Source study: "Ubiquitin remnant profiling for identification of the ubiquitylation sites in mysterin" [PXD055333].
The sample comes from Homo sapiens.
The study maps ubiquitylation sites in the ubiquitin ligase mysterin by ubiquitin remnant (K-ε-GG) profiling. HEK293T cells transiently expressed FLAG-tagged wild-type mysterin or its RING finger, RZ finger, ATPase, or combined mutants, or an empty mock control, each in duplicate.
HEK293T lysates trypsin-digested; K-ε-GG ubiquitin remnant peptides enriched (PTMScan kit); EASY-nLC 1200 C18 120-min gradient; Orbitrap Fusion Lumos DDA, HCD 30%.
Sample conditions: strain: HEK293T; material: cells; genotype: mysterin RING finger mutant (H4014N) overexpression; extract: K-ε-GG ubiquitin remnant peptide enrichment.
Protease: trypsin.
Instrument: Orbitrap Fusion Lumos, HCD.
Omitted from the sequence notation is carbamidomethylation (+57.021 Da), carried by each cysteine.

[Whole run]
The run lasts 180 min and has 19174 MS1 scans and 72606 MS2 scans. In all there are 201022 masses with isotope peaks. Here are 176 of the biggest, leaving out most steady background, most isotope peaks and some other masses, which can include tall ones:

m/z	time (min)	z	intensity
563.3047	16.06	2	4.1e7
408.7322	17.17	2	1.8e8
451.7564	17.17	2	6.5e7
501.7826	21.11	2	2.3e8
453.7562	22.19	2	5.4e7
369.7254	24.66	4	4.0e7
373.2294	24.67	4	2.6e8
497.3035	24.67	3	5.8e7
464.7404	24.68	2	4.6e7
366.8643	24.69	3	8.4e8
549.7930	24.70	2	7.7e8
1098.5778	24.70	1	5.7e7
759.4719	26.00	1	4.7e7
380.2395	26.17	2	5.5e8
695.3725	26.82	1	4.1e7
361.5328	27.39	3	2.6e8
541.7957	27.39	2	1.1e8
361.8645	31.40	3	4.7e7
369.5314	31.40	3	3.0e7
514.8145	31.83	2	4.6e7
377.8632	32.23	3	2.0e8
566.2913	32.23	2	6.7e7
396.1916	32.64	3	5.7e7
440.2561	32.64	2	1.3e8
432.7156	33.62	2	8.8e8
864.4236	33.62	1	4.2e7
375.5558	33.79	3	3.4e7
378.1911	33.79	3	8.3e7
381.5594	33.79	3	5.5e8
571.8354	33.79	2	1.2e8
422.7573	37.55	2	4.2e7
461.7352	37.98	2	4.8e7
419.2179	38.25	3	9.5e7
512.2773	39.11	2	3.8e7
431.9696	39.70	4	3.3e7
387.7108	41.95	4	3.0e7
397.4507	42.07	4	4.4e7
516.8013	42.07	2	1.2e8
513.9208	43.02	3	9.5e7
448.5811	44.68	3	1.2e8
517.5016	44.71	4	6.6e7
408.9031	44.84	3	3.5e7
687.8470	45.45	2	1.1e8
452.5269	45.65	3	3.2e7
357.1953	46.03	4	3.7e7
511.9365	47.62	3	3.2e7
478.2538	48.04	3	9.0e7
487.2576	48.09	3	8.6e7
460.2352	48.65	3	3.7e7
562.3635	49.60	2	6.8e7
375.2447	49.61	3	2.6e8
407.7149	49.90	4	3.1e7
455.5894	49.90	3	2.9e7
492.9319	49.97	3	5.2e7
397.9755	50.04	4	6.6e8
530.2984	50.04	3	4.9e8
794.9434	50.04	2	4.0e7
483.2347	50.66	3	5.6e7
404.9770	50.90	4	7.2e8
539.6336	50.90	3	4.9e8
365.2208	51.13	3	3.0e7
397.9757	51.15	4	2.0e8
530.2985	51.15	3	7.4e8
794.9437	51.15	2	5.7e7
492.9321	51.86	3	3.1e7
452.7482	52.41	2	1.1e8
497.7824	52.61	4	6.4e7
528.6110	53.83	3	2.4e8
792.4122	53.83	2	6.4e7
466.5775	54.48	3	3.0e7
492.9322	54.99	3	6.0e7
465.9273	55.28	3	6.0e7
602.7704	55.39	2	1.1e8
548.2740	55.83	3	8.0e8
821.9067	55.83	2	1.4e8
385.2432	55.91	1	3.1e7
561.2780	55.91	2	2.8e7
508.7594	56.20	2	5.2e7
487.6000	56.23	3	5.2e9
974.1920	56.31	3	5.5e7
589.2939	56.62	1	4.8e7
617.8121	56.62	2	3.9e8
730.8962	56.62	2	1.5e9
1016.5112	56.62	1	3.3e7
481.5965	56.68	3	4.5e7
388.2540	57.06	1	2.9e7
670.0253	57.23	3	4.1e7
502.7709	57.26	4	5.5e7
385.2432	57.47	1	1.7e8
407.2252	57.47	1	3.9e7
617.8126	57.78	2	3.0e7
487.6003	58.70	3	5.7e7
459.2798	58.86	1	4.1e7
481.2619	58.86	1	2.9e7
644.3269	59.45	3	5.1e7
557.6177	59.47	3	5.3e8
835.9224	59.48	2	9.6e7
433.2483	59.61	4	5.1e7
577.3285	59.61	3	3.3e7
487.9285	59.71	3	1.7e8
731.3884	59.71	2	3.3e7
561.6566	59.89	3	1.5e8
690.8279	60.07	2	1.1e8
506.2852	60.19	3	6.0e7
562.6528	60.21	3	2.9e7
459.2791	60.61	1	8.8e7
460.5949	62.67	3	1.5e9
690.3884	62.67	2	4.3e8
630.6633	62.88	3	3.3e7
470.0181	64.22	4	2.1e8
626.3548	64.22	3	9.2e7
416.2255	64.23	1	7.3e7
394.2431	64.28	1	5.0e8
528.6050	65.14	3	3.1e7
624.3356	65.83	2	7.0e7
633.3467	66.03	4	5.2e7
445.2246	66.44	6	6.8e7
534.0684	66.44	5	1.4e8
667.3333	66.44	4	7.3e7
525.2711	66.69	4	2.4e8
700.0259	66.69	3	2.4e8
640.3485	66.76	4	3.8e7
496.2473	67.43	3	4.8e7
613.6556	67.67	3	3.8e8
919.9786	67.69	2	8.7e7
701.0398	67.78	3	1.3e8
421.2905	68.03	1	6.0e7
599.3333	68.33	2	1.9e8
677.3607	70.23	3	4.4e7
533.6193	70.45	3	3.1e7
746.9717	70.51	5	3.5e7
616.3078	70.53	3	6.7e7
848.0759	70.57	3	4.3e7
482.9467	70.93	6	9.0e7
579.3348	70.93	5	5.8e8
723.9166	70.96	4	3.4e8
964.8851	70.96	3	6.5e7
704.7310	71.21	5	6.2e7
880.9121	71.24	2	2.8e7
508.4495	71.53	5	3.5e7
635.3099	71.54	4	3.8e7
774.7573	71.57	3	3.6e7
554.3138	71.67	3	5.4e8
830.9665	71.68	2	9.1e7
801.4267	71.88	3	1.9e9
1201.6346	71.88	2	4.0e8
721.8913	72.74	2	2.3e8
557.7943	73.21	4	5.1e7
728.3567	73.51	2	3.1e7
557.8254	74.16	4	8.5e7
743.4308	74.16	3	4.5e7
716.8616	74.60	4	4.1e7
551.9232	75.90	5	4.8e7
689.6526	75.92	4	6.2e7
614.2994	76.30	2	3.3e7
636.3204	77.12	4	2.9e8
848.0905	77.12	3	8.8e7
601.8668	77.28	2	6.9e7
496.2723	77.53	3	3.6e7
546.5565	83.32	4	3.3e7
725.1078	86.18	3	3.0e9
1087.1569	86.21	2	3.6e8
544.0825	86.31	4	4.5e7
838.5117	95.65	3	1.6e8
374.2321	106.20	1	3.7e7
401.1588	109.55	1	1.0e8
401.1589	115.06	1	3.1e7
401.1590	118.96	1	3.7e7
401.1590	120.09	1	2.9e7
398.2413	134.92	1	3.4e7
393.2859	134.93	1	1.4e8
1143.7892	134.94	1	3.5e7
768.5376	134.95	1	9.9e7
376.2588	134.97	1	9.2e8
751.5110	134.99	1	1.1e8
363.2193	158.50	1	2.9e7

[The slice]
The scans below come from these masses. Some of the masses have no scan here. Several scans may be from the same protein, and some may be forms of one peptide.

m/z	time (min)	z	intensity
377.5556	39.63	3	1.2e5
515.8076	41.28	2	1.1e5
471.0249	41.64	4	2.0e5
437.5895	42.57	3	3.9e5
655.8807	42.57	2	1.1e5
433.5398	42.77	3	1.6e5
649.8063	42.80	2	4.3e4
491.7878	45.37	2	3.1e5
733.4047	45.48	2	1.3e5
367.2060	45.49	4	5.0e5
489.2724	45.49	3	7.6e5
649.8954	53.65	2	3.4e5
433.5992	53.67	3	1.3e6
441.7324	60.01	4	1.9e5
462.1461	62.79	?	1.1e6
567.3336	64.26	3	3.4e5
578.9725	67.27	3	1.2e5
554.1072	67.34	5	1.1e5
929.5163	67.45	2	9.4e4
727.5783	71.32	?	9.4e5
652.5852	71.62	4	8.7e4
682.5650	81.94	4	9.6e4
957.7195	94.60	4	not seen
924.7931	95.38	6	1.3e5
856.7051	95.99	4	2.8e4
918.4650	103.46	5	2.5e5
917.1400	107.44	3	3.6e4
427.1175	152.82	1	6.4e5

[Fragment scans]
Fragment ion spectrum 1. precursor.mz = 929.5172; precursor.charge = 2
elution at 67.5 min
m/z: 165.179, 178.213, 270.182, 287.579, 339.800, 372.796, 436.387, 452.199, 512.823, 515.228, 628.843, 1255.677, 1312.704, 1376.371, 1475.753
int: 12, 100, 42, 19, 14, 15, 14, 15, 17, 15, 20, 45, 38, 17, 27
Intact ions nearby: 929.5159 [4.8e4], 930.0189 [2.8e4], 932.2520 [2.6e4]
Proposed peptides:
1. GVLLYGPPGCGK(gg)TLIAK [0.80]
2. GVLLYGPPGCGKTLIAK(gg) [0.10]
Ion assignments (best match): b3 270.182, y11 1255.677, y12 1312.704, y13 1475.753

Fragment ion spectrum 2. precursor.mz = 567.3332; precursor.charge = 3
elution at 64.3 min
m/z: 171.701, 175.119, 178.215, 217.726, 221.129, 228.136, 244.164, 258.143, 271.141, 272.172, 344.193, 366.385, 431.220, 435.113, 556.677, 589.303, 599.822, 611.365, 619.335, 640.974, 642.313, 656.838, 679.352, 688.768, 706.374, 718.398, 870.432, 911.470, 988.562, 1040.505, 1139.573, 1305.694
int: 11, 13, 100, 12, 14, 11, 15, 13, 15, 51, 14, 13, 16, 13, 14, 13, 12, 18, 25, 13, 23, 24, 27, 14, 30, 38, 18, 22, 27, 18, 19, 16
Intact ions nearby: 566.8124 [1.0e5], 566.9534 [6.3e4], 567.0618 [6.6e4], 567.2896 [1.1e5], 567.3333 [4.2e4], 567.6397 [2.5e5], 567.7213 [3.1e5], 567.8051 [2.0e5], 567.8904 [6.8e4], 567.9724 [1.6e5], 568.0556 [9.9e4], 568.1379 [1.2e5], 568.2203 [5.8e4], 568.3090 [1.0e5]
Proposed peptides:
1. GVTIVK(gg)PIVYGNVAR [0.90]
Ion assignments: y1 175.119, b3 258.143, y6 679.352, y9 988.562

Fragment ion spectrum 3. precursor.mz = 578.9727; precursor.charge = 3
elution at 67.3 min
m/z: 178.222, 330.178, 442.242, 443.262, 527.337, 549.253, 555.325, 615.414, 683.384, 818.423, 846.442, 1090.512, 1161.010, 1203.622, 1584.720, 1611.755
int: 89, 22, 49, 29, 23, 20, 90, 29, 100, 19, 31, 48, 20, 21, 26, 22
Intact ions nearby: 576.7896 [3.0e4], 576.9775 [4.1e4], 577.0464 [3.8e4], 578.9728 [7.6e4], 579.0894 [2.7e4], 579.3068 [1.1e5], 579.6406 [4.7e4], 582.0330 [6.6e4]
Proposed peptides:
1. RVEGIQYEDISK(gg)LA [0.90]
Ion assignments: int(SK(gg)) 330.178, b4 442.242, int(ISK(gg)) 443.262, b5 555.325, b6 683.384, b7 846.442, b9 1090.512, b10 1203.622

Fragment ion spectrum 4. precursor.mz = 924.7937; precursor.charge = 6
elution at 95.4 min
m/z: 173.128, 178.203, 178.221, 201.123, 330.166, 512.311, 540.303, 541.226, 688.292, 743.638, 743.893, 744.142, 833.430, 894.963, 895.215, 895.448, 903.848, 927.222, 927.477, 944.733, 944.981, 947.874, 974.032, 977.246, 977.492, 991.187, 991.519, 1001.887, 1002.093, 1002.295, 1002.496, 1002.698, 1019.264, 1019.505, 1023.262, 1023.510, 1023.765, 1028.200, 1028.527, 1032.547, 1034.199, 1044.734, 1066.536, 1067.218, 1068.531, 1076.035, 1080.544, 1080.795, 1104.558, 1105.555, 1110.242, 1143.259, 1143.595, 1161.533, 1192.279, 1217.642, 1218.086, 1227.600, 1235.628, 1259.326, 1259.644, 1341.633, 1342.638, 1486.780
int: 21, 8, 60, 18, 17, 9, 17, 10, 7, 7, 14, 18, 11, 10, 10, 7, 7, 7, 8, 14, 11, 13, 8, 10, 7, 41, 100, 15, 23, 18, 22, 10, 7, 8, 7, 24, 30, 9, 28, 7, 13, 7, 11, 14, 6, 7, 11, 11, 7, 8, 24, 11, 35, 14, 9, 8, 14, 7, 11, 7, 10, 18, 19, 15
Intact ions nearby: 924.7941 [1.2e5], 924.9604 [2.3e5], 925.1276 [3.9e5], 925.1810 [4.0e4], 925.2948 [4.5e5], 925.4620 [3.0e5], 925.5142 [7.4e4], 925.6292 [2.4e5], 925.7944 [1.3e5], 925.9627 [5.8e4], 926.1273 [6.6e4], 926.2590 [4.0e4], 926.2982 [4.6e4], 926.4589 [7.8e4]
Proposed peptides: not identified

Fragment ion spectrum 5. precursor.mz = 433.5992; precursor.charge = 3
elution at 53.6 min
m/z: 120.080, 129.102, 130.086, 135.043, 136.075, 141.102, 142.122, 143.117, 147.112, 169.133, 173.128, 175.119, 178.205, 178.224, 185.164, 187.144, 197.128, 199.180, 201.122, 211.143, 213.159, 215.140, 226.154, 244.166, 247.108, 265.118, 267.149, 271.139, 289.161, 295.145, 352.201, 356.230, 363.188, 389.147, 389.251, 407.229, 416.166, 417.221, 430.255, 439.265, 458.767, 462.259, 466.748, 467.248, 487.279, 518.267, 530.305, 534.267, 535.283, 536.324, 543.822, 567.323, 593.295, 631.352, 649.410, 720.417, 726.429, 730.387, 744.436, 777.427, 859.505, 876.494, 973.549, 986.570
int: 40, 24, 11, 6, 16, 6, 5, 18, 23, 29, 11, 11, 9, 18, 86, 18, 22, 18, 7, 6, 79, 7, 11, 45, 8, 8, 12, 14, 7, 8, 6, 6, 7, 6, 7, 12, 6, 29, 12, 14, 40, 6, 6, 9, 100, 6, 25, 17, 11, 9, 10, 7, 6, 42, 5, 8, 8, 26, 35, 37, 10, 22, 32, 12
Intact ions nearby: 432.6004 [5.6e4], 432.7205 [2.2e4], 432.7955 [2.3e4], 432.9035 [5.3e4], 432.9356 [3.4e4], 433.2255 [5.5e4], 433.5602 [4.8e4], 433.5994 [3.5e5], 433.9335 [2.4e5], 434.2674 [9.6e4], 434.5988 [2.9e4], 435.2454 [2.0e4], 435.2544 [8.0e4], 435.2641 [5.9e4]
Proposed peptides:
1. VLIPVK(gg)QYPK [0.99]
Ion assignments: y1-H2O 129.102, y1-NH3 130.086, imm Y 136.075, y1 147.112, int(PV-CO) 169.133, a2 185.164, int(PV) 197.128, int(IP) 211.143, b2 213.159, y2-H2O 226.154, y2 244.166, y3 407.229, int(PVK(gg)) 439.265, y7++ 487.279, y4-NH3 518.267, int(K(gg)QY) 534.267, y4 535.283, y8++ 543.822, int(PVK(gg)Q) 567.323, int(PVK(gg)QY) 730.387, y5 777.427, y6 876.494, y7 973.549

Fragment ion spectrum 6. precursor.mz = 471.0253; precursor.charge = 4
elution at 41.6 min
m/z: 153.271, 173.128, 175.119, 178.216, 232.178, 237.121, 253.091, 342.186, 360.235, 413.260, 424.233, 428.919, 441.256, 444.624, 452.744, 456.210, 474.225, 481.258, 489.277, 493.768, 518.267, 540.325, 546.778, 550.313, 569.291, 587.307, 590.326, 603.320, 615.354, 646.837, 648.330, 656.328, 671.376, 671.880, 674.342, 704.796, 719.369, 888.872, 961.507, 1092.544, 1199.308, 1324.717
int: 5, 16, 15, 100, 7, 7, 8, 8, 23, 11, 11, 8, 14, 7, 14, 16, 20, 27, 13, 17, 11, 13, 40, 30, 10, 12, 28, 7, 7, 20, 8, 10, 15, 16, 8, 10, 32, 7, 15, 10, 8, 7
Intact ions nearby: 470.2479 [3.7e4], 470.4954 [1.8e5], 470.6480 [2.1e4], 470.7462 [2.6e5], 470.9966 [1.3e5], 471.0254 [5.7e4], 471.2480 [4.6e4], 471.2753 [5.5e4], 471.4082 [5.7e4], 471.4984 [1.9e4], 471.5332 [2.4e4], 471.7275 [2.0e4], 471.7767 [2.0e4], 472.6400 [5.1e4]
Proposed peptides:
1. RGQVVK(gg)IIRPSETAGR [0.90]
Ion assignments: y1 175.119, b3 342.186, a4 413.260, b4-NH3 424.233, b4 441.256, y9++ 493.768, b5 540.325, y10++ 550.313, y11++ 671.376, y11++ M+1 671.880, y11-NH3 1324.717

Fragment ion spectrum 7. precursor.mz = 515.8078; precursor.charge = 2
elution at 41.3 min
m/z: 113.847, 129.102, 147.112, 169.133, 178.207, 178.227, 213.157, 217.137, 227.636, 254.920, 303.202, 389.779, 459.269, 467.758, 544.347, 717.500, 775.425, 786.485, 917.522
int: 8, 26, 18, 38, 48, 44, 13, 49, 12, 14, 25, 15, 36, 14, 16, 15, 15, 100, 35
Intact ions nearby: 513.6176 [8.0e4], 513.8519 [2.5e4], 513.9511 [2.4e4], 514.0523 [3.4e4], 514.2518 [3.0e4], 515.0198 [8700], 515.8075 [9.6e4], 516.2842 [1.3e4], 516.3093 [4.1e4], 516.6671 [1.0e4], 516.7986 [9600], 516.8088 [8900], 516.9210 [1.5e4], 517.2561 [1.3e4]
Proposed peptides:
1. LMK(gg)QIGVK [0.99]
Ion assignments: y1-H2O 129.102, y1 147.112, a2 217.137, y3 303.202, y7++ 459.269, y5 544.347, y6 786.485, y7 917.522

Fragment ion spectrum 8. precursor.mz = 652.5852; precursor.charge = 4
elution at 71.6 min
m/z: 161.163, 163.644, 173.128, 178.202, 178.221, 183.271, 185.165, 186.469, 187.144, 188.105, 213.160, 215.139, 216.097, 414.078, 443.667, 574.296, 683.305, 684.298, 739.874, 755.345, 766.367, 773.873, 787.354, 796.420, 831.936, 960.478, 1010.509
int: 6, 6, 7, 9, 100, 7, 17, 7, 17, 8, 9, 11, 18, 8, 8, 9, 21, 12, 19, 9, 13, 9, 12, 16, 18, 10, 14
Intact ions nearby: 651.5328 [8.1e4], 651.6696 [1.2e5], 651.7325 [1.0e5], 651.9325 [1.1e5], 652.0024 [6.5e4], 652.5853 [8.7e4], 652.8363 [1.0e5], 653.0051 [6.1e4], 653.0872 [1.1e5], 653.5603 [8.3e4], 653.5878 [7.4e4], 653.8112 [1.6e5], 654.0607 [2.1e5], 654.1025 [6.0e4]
Proposed peptides:
1. SQASLTTQQAIGLK(gg)HYSDFLER [0.90]
Ion assignments: a2 188.105, b2 216.097, y11++ 739.874, y6 766.367, y12++ 796.420, y13++ 831.936, y16++ 1010.509

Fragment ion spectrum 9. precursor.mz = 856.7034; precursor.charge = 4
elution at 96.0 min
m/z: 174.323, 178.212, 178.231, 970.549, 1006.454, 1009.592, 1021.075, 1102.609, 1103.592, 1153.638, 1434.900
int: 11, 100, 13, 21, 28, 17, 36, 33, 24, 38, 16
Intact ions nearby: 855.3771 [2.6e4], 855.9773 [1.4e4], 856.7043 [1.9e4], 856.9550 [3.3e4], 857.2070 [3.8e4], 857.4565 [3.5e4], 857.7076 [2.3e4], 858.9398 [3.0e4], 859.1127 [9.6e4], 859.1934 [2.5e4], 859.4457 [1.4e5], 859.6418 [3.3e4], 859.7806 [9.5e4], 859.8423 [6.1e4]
Proposed peptides:
1. K(gg)QATYGDAGLTYTFSGLTLSPKPWIPVLER [0.60]
Ion assignments: y17++ 970.549, b9 1006.454, y8 1009.592, y18++ 1021.075, y19++ 1102.609

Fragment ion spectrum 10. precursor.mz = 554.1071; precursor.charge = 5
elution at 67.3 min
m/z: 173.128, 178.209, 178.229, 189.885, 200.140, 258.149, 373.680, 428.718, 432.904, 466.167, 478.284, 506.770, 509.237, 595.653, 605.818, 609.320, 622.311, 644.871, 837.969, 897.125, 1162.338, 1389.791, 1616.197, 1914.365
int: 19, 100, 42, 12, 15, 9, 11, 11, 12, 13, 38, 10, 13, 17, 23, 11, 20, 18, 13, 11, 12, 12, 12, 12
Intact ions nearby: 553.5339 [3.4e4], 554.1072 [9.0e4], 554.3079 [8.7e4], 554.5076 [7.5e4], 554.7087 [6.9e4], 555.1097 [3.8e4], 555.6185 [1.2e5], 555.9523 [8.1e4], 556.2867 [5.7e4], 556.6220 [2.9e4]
Proposed peptides:
1. HELELPHLTSALHPVHPDIK(gg)LQK [0.30]
2. HELELPHLTSALHPVHPDIKLQK(gg) [0.30]
Ion assignments (best match): y2-NH3 258.149, b7++ 428.718, y7++ 478.284, b4 509.237, b11-H2O++ 605.818, b5 622.311, y10++ 644.871

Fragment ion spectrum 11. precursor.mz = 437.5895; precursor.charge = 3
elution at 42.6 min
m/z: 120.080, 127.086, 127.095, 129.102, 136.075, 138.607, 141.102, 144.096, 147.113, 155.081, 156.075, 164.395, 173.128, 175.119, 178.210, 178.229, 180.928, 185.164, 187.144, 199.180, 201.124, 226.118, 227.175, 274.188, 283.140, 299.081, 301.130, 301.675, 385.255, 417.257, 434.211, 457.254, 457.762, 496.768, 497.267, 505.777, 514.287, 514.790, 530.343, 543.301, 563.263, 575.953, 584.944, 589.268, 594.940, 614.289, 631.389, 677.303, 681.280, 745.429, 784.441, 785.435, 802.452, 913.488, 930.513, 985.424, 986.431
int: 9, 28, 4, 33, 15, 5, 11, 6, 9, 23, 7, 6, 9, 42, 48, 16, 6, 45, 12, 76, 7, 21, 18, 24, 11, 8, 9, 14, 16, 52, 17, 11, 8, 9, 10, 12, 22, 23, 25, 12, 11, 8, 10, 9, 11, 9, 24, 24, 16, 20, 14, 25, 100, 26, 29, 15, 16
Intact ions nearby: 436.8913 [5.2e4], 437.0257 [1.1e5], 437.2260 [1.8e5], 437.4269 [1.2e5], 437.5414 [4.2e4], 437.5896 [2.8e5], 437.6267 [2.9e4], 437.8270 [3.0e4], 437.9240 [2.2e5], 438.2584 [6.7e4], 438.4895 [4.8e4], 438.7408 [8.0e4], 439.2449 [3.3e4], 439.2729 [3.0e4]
Proposed peptides:
1. ILGPQGNTIK(gg)R [0.99]
Ion assignments: int(GP-CO) 127.086, int(GP) 155.081, y1 175.119, a2 199.180, int(PQ) 226.118, b2 227.175, int(GPQ) 283.140, y2 417.257, y8-NH3++ 505.777, y8++ 514.287, y8++ M+1 514.790, y3 530.343, y4 631.389, y5 745.429, y6-H2O 784.441, y6 802.452, y7-NH3 913.488, y7 930.513

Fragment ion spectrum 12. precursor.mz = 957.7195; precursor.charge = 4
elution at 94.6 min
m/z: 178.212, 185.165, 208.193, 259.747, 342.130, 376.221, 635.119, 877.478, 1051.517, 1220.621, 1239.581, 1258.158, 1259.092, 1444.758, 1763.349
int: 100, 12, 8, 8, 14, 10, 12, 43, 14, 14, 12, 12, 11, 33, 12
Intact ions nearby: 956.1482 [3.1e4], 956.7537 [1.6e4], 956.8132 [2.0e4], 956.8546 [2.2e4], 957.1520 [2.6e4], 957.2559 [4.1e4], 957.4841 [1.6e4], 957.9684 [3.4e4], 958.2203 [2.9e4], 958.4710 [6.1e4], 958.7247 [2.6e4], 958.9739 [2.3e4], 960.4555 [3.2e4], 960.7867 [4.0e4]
Proposed peptides:
1. LVYVCDPVLGDKWDGEGSMYVPEDLLPVYK(gg)EK [0.55]
2. LVYVCDPVLGDKWDGEGSMYVPEDLLPVYKEK(gg) [0.05]
Ion assignments (best match): a2 185.165, int(PED) 342.130, b3 376.221, y6 877.478, y11 1444.758

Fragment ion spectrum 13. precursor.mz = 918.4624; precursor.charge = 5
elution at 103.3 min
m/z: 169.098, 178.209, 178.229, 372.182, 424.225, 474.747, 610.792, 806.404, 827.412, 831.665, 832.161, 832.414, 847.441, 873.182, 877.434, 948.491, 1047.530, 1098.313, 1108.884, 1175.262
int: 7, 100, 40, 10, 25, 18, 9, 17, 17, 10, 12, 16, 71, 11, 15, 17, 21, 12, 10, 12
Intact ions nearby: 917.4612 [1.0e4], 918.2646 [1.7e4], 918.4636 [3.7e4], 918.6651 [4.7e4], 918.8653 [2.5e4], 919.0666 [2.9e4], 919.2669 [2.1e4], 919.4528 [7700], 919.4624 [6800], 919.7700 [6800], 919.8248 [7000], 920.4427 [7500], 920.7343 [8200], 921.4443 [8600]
Proposed peptides: no reliable match

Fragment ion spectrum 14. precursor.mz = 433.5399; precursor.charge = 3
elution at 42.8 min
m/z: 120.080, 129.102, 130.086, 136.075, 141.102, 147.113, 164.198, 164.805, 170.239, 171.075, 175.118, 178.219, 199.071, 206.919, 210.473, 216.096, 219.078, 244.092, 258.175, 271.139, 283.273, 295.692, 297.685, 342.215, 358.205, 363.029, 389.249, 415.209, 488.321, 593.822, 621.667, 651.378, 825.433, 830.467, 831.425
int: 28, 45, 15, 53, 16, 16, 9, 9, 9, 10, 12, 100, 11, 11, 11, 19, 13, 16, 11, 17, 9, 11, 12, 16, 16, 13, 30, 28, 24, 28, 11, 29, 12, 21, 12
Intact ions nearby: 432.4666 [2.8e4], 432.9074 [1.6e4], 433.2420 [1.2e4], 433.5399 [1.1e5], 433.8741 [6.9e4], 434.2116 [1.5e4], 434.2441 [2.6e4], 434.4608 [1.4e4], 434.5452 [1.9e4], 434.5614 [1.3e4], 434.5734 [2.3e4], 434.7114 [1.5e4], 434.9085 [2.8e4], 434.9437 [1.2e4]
Proposed peptides:
1. NEDMSAYVK(gg)K [0.99]
Ion assignments: y1-H2O 129.102, y1-NH3 130.086, imm Y 136.075, y1 147.113, a2 216.096, b2 244.092, y2 389.249, y3 488.321, y4 651.378

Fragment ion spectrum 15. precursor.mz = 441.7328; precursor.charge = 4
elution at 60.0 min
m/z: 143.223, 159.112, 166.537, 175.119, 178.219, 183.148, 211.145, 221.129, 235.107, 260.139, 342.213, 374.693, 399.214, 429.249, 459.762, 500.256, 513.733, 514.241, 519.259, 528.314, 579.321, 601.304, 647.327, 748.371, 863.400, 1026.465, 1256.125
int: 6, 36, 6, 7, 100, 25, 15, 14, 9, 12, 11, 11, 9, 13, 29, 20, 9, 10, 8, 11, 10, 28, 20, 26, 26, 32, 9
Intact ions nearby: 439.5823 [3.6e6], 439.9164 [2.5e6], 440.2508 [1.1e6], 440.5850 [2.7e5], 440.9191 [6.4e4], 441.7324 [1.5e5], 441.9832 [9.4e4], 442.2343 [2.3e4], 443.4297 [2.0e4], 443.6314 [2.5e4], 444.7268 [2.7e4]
Proposed peptides:
1. SVK(gg)VPIYDFTTHSR [0.99]
Ion assignments: a2 159.112, y1 175.119, int(PI-CO) 183.148, int(PI) 211.145, int(VK(gg)) 342.213, y6++ 374.693, y3 399.214, b3 429.249, y4 500.256, y8++ 513.733, b4 528.314, y5 601.304, y6 748.371, y7 863.400, y8 1026.465

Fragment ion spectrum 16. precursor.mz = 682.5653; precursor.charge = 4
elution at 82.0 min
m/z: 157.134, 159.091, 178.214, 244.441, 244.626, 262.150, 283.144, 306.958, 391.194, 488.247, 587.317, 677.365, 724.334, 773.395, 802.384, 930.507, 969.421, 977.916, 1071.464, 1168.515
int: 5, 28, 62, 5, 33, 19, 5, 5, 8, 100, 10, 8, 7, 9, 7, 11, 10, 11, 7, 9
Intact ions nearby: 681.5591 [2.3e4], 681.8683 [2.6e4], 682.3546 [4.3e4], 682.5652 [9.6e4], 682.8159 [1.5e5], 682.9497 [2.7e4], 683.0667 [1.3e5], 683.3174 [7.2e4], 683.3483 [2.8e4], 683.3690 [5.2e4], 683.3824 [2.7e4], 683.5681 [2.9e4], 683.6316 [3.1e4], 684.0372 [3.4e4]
Proposed peptides:
1. YFIHYSGWNK(gg)NWDEWVPESR [0.90]
Ion assignments: imm W 159.091, y4++ 244.626, y2 262.150, a2 283.144, y3 391.194, y4 488.247, y5 587.317, b5 724.334, y6 773.395, b14-NH3++ 969.421, b14++ 977.916, b9 1168.515

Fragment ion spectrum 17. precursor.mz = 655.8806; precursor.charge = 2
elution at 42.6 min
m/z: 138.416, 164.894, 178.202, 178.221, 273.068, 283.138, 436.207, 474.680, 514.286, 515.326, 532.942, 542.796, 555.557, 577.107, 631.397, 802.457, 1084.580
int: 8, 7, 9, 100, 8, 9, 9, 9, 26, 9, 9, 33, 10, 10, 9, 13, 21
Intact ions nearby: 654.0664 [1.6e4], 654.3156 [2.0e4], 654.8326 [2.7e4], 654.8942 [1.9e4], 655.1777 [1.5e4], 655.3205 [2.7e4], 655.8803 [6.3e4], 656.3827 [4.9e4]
The same neutral mass as scan 11, in a different charge state and at about the same time. Shared peaks include that scan's y4, y6 and y8++.
Proposed peptides:
1. ILGPQGNTIK(gg)R [0.90]
Ion assignments: int(GPQ) 283.138, y8++ 514.286, y9++ 542.796, y4 631.397, y6 802.457, y9 1084.580

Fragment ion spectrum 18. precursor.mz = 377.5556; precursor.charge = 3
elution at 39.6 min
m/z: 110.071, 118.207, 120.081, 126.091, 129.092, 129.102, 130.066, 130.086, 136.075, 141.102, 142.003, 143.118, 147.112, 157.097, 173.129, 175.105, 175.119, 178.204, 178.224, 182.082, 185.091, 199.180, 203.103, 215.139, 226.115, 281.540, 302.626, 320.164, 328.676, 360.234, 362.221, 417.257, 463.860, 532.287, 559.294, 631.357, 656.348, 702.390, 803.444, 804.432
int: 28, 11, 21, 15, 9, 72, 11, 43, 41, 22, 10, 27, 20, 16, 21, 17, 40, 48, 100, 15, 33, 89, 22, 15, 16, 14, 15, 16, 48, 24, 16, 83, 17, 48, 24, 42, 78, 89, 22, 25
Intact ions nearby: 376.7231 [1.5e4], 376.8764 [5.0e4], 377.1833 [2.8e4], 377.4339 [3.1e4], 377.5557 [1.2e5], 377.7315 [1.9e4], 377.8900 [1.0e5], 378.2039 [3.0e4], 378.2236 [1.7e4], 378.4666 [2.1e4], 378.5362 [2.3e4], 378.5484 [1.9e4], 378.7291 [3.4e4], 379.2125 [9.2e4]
Proposed peptides:
1. IITTAVDK(gg)R [0.99]
Ion assignments: y1 175.119, a2 199.180, y2 417.257, y3 532.287, y4 631.357, y5 702.390, y6 803.444

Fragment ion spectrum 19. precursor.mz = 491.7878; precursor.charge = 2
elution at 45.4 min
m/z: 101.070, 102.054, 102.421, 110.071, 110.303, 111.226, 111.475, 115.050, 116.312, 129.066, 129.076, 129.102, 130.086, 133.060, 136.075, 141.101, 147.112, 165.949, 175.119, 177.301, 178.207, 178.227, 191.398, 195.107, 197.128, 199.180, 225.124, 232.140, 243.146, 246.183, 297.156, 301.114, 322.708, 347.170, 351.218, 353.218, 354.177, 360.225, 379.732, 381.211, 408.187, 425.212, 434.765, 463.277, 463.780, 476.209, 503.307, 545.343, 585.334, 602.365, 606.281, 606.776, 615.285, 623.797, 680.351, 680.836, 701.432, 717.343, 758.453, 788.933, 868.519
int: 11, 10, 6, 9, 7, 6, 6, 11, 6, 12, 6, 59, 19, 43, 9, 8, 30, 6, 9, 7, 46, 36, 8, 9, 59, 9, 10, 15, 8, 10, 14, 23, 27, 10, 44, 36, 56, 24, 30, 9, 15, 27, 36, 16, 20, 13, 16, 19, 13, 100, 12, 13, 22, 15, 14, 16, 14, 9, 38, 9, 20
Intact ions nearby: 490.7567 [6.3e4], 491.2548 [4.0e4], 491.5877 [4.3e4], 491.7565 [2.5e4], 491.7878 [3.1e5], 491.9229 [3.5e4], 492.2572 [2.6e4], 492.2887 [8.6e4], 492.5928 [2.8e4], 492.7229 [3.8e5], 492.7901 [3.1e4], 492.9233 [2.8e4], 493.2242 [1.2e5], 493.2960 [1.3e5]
Proposed peptides:
1. (pyro)-QIGVK(gg)NVK [0.99]
Ion assignments: imm Q 101.070, y1-H2O 129.102, y1-NH3 130.086, y1 147.112, a2 197.128, b2 225.124, y2 246.183, y5++ 351.218, a4 353.218, y3 360.225, y6++ 379.732, b4 381.211, y4-NH3 585.334, y4 602.365, y5 701.432, y6 758.453

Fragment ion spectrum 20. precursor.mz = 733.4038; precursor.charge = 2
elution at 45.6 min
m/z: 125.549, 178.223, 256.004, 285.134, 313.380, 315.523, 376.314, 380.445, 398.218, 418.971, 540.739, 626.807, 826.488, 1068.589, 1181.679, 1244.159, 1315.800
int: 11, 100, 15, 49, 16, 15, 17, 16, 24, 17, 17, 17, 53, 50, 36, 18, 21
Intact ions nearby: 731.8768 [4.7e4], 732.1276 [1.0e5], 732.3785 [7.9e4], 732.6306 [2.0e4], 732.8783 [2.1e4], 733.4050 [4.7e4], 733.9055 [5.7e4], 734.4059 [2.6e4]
Proposed peptides:
1. FHINQPALK(gg)QR [0.90]
Ion assignments: b2 285.134, b3 398.218, y6 826.488, y8 1068.589, y9 1181.679

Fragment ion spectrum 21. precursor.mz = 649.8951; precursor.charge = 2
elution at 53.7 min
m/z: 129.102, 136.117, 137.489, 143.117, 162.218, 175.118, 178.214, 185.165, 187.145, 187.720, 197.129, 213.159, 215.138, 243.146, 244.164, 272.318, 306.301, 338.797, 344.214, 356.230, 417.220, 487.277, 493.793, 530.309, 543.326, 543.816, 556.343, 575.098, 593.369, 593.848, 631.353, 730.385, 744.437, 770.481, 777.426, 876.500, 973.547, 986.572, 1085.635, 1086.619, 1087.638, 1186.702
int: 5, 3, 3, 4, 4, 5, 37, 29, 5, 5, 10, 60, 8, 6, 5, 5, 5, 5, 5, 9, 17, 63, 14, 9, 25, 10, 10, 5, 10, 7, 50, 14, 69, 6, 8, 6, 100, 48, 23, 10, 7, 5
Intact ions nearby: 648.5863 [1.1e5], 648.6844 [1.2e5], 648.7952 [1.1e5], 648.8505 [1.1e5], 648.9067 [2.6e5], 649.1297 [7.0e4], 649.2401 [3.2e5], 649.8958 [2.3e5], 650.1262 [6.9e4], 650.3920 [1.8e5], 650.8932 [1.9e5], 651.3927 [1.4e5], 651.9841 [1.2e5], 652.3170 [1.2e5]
Same neutral mass as scan 5, in a different charge state and at about the same time. Shared peaks include that scan's b2, y2, y5, y6, y7, y7++ and y8++.
Proposed peptides:
1. VLIPVK(gg)QYPK [0.98]
Ion assignments: y1-H2O 129.102, a2 185.165, b2 213.159, y2 244.164, y7++ 487.277, y8++ 543.816, int(PVK(gg)QY) 730.385, y5 777.426, y6 876.500, y7 973.547, y8 1086.619

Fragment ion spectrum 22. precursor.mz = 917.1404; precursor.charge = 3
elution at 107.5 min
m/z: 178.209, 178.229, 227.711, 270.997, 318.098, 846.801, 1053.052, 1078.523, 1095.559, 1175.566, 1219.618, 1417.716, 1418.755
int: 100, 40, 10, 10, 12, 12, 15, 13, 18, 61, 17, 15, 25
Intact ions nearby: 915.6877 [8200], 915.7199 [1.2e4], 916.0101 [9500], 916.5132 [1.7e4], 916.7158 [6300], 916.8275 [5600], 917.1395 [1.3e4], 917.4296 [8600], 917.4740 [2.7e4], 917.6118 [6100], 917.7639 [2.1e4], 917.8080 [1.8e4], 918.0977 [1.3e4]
Proposed peptides:
1. LPFYDLLDELIK(gg)PTSLASDNSQR [0.60]
Ion assignments: y10 1078.523, y11 1175.566, b10 1219.618, y12 1417.716

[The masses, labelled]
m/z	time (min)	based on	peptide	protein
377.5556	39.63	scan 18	IITTAVDK(gg)R	UCKL1
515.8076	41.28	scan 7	LMK(gg)QIGVK	ATAD1
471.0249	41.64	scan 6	RGQVVK(gg)IIRPSETAGR	POLR2E
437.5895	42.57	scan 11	ILGPQGNTIK(gg)R	KHDRBS1
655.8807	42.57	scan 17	ILGPQGNTIK(gg)R	KHDRBS1
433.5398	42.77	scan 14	NEDMSAYVK(gg)K	YEATS4
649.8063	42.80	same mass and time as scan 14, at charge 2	NEDMSAYVK(gg)K	YEATS4
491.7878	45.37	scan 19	(pyro)-QIGVK(gg)NVK	ATAD1
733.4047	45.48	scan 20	FHINQPALK(gg)QR	ATAD1
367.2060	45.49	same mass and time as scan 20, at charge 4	FHINQPALK(gg)QR	ATAD1
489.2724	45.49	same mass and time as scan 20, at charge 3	FHINQPALK(gg)QR	ATAD1
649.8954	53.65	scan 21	VLIPVK(gg)QYPK	KHDRBS1 (or a close relative)
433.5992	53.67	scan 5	VLIPVK(gg)QYPK	KHDRBS1 (or a close relative)
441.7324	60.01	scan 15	SVK(gg)VPIYDFTTHSR	UCKL1
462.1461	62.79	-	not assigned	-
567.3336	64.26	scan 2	GVTIVK(gg)PIVYGNVAR	YEATS4
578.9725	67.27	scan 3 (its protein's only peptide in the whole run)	RVEGIQYEDISK(gg)LA	KIN (rests on one peptide)
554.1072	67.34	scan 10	HELELPHLTSALHPVHPDIK(gg)LQK (only a guess)	PIAS1, if the peptide is right
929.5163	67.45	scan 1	GVLLYGPPGCGK(gg)TLIAK (site uncertain)	ATAD1
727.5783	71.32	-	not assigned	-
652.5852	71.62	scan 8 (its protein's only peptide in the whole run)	SQASLTTQQAIGLK(gg)HYSDFLER	POLL (rests on one peptide)
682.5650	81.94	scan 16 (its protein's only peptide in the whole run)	YFIHYSGWNK(gg)NWDEWVPESR	MORF4L1 (rests on one peptide)
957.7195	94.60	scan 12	LVYVCDPVLGDKWDGEGSMYVPEDLLPVYK(gg)EK (uncertain)	PDXK, if the peptide is right
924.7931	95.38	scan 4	not assigned	-
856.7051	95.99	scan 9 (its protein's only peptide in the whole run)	K(gg)QATYGDAGLTYTFSGLTLSPKPWIPVLER (uncertain)	ALKBH2, if the peptide is right (rests on one peptide)
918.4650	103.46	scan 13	not assigned	-
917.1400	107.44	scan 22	LPFYDLLDELIK(gg)PTSLASDNSQR (uncertain)	PIAS1, if the peptide is right
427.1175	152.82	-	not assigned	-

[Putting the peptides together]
- Scans 1, 7, 19 and 20: 4 peptides of Outer mitochondrial transmembrane helix translocase (ATAD1, Q8NBU5). These scans cover residues 58-68, 128-144 and 255-265 of its 361 residues.
- Scans 2 and 14: 2 peptides of YEATS domain-containing protein 4 (YEATS4, O95619). These scans cover residues 18-32 and 56-65 of its 227 residues.
- Scans 5, 11, 17 and 21: 2 peptides of KH domain-containing, RNA-binding, signal transduction-associated protein 1 (KHDRBS1, Q07666). These scans cover residues 160-169 and 176-186 of its 443 residues. 1 of the peptides could also come from a close relative.
- Scans 15 and 18: 2 peptides of Uridine-cytidine kinase-like 1 (UCKL1, Q9NWZ5). These scans cover residues 177-190 and 503-511 of its 548 residues.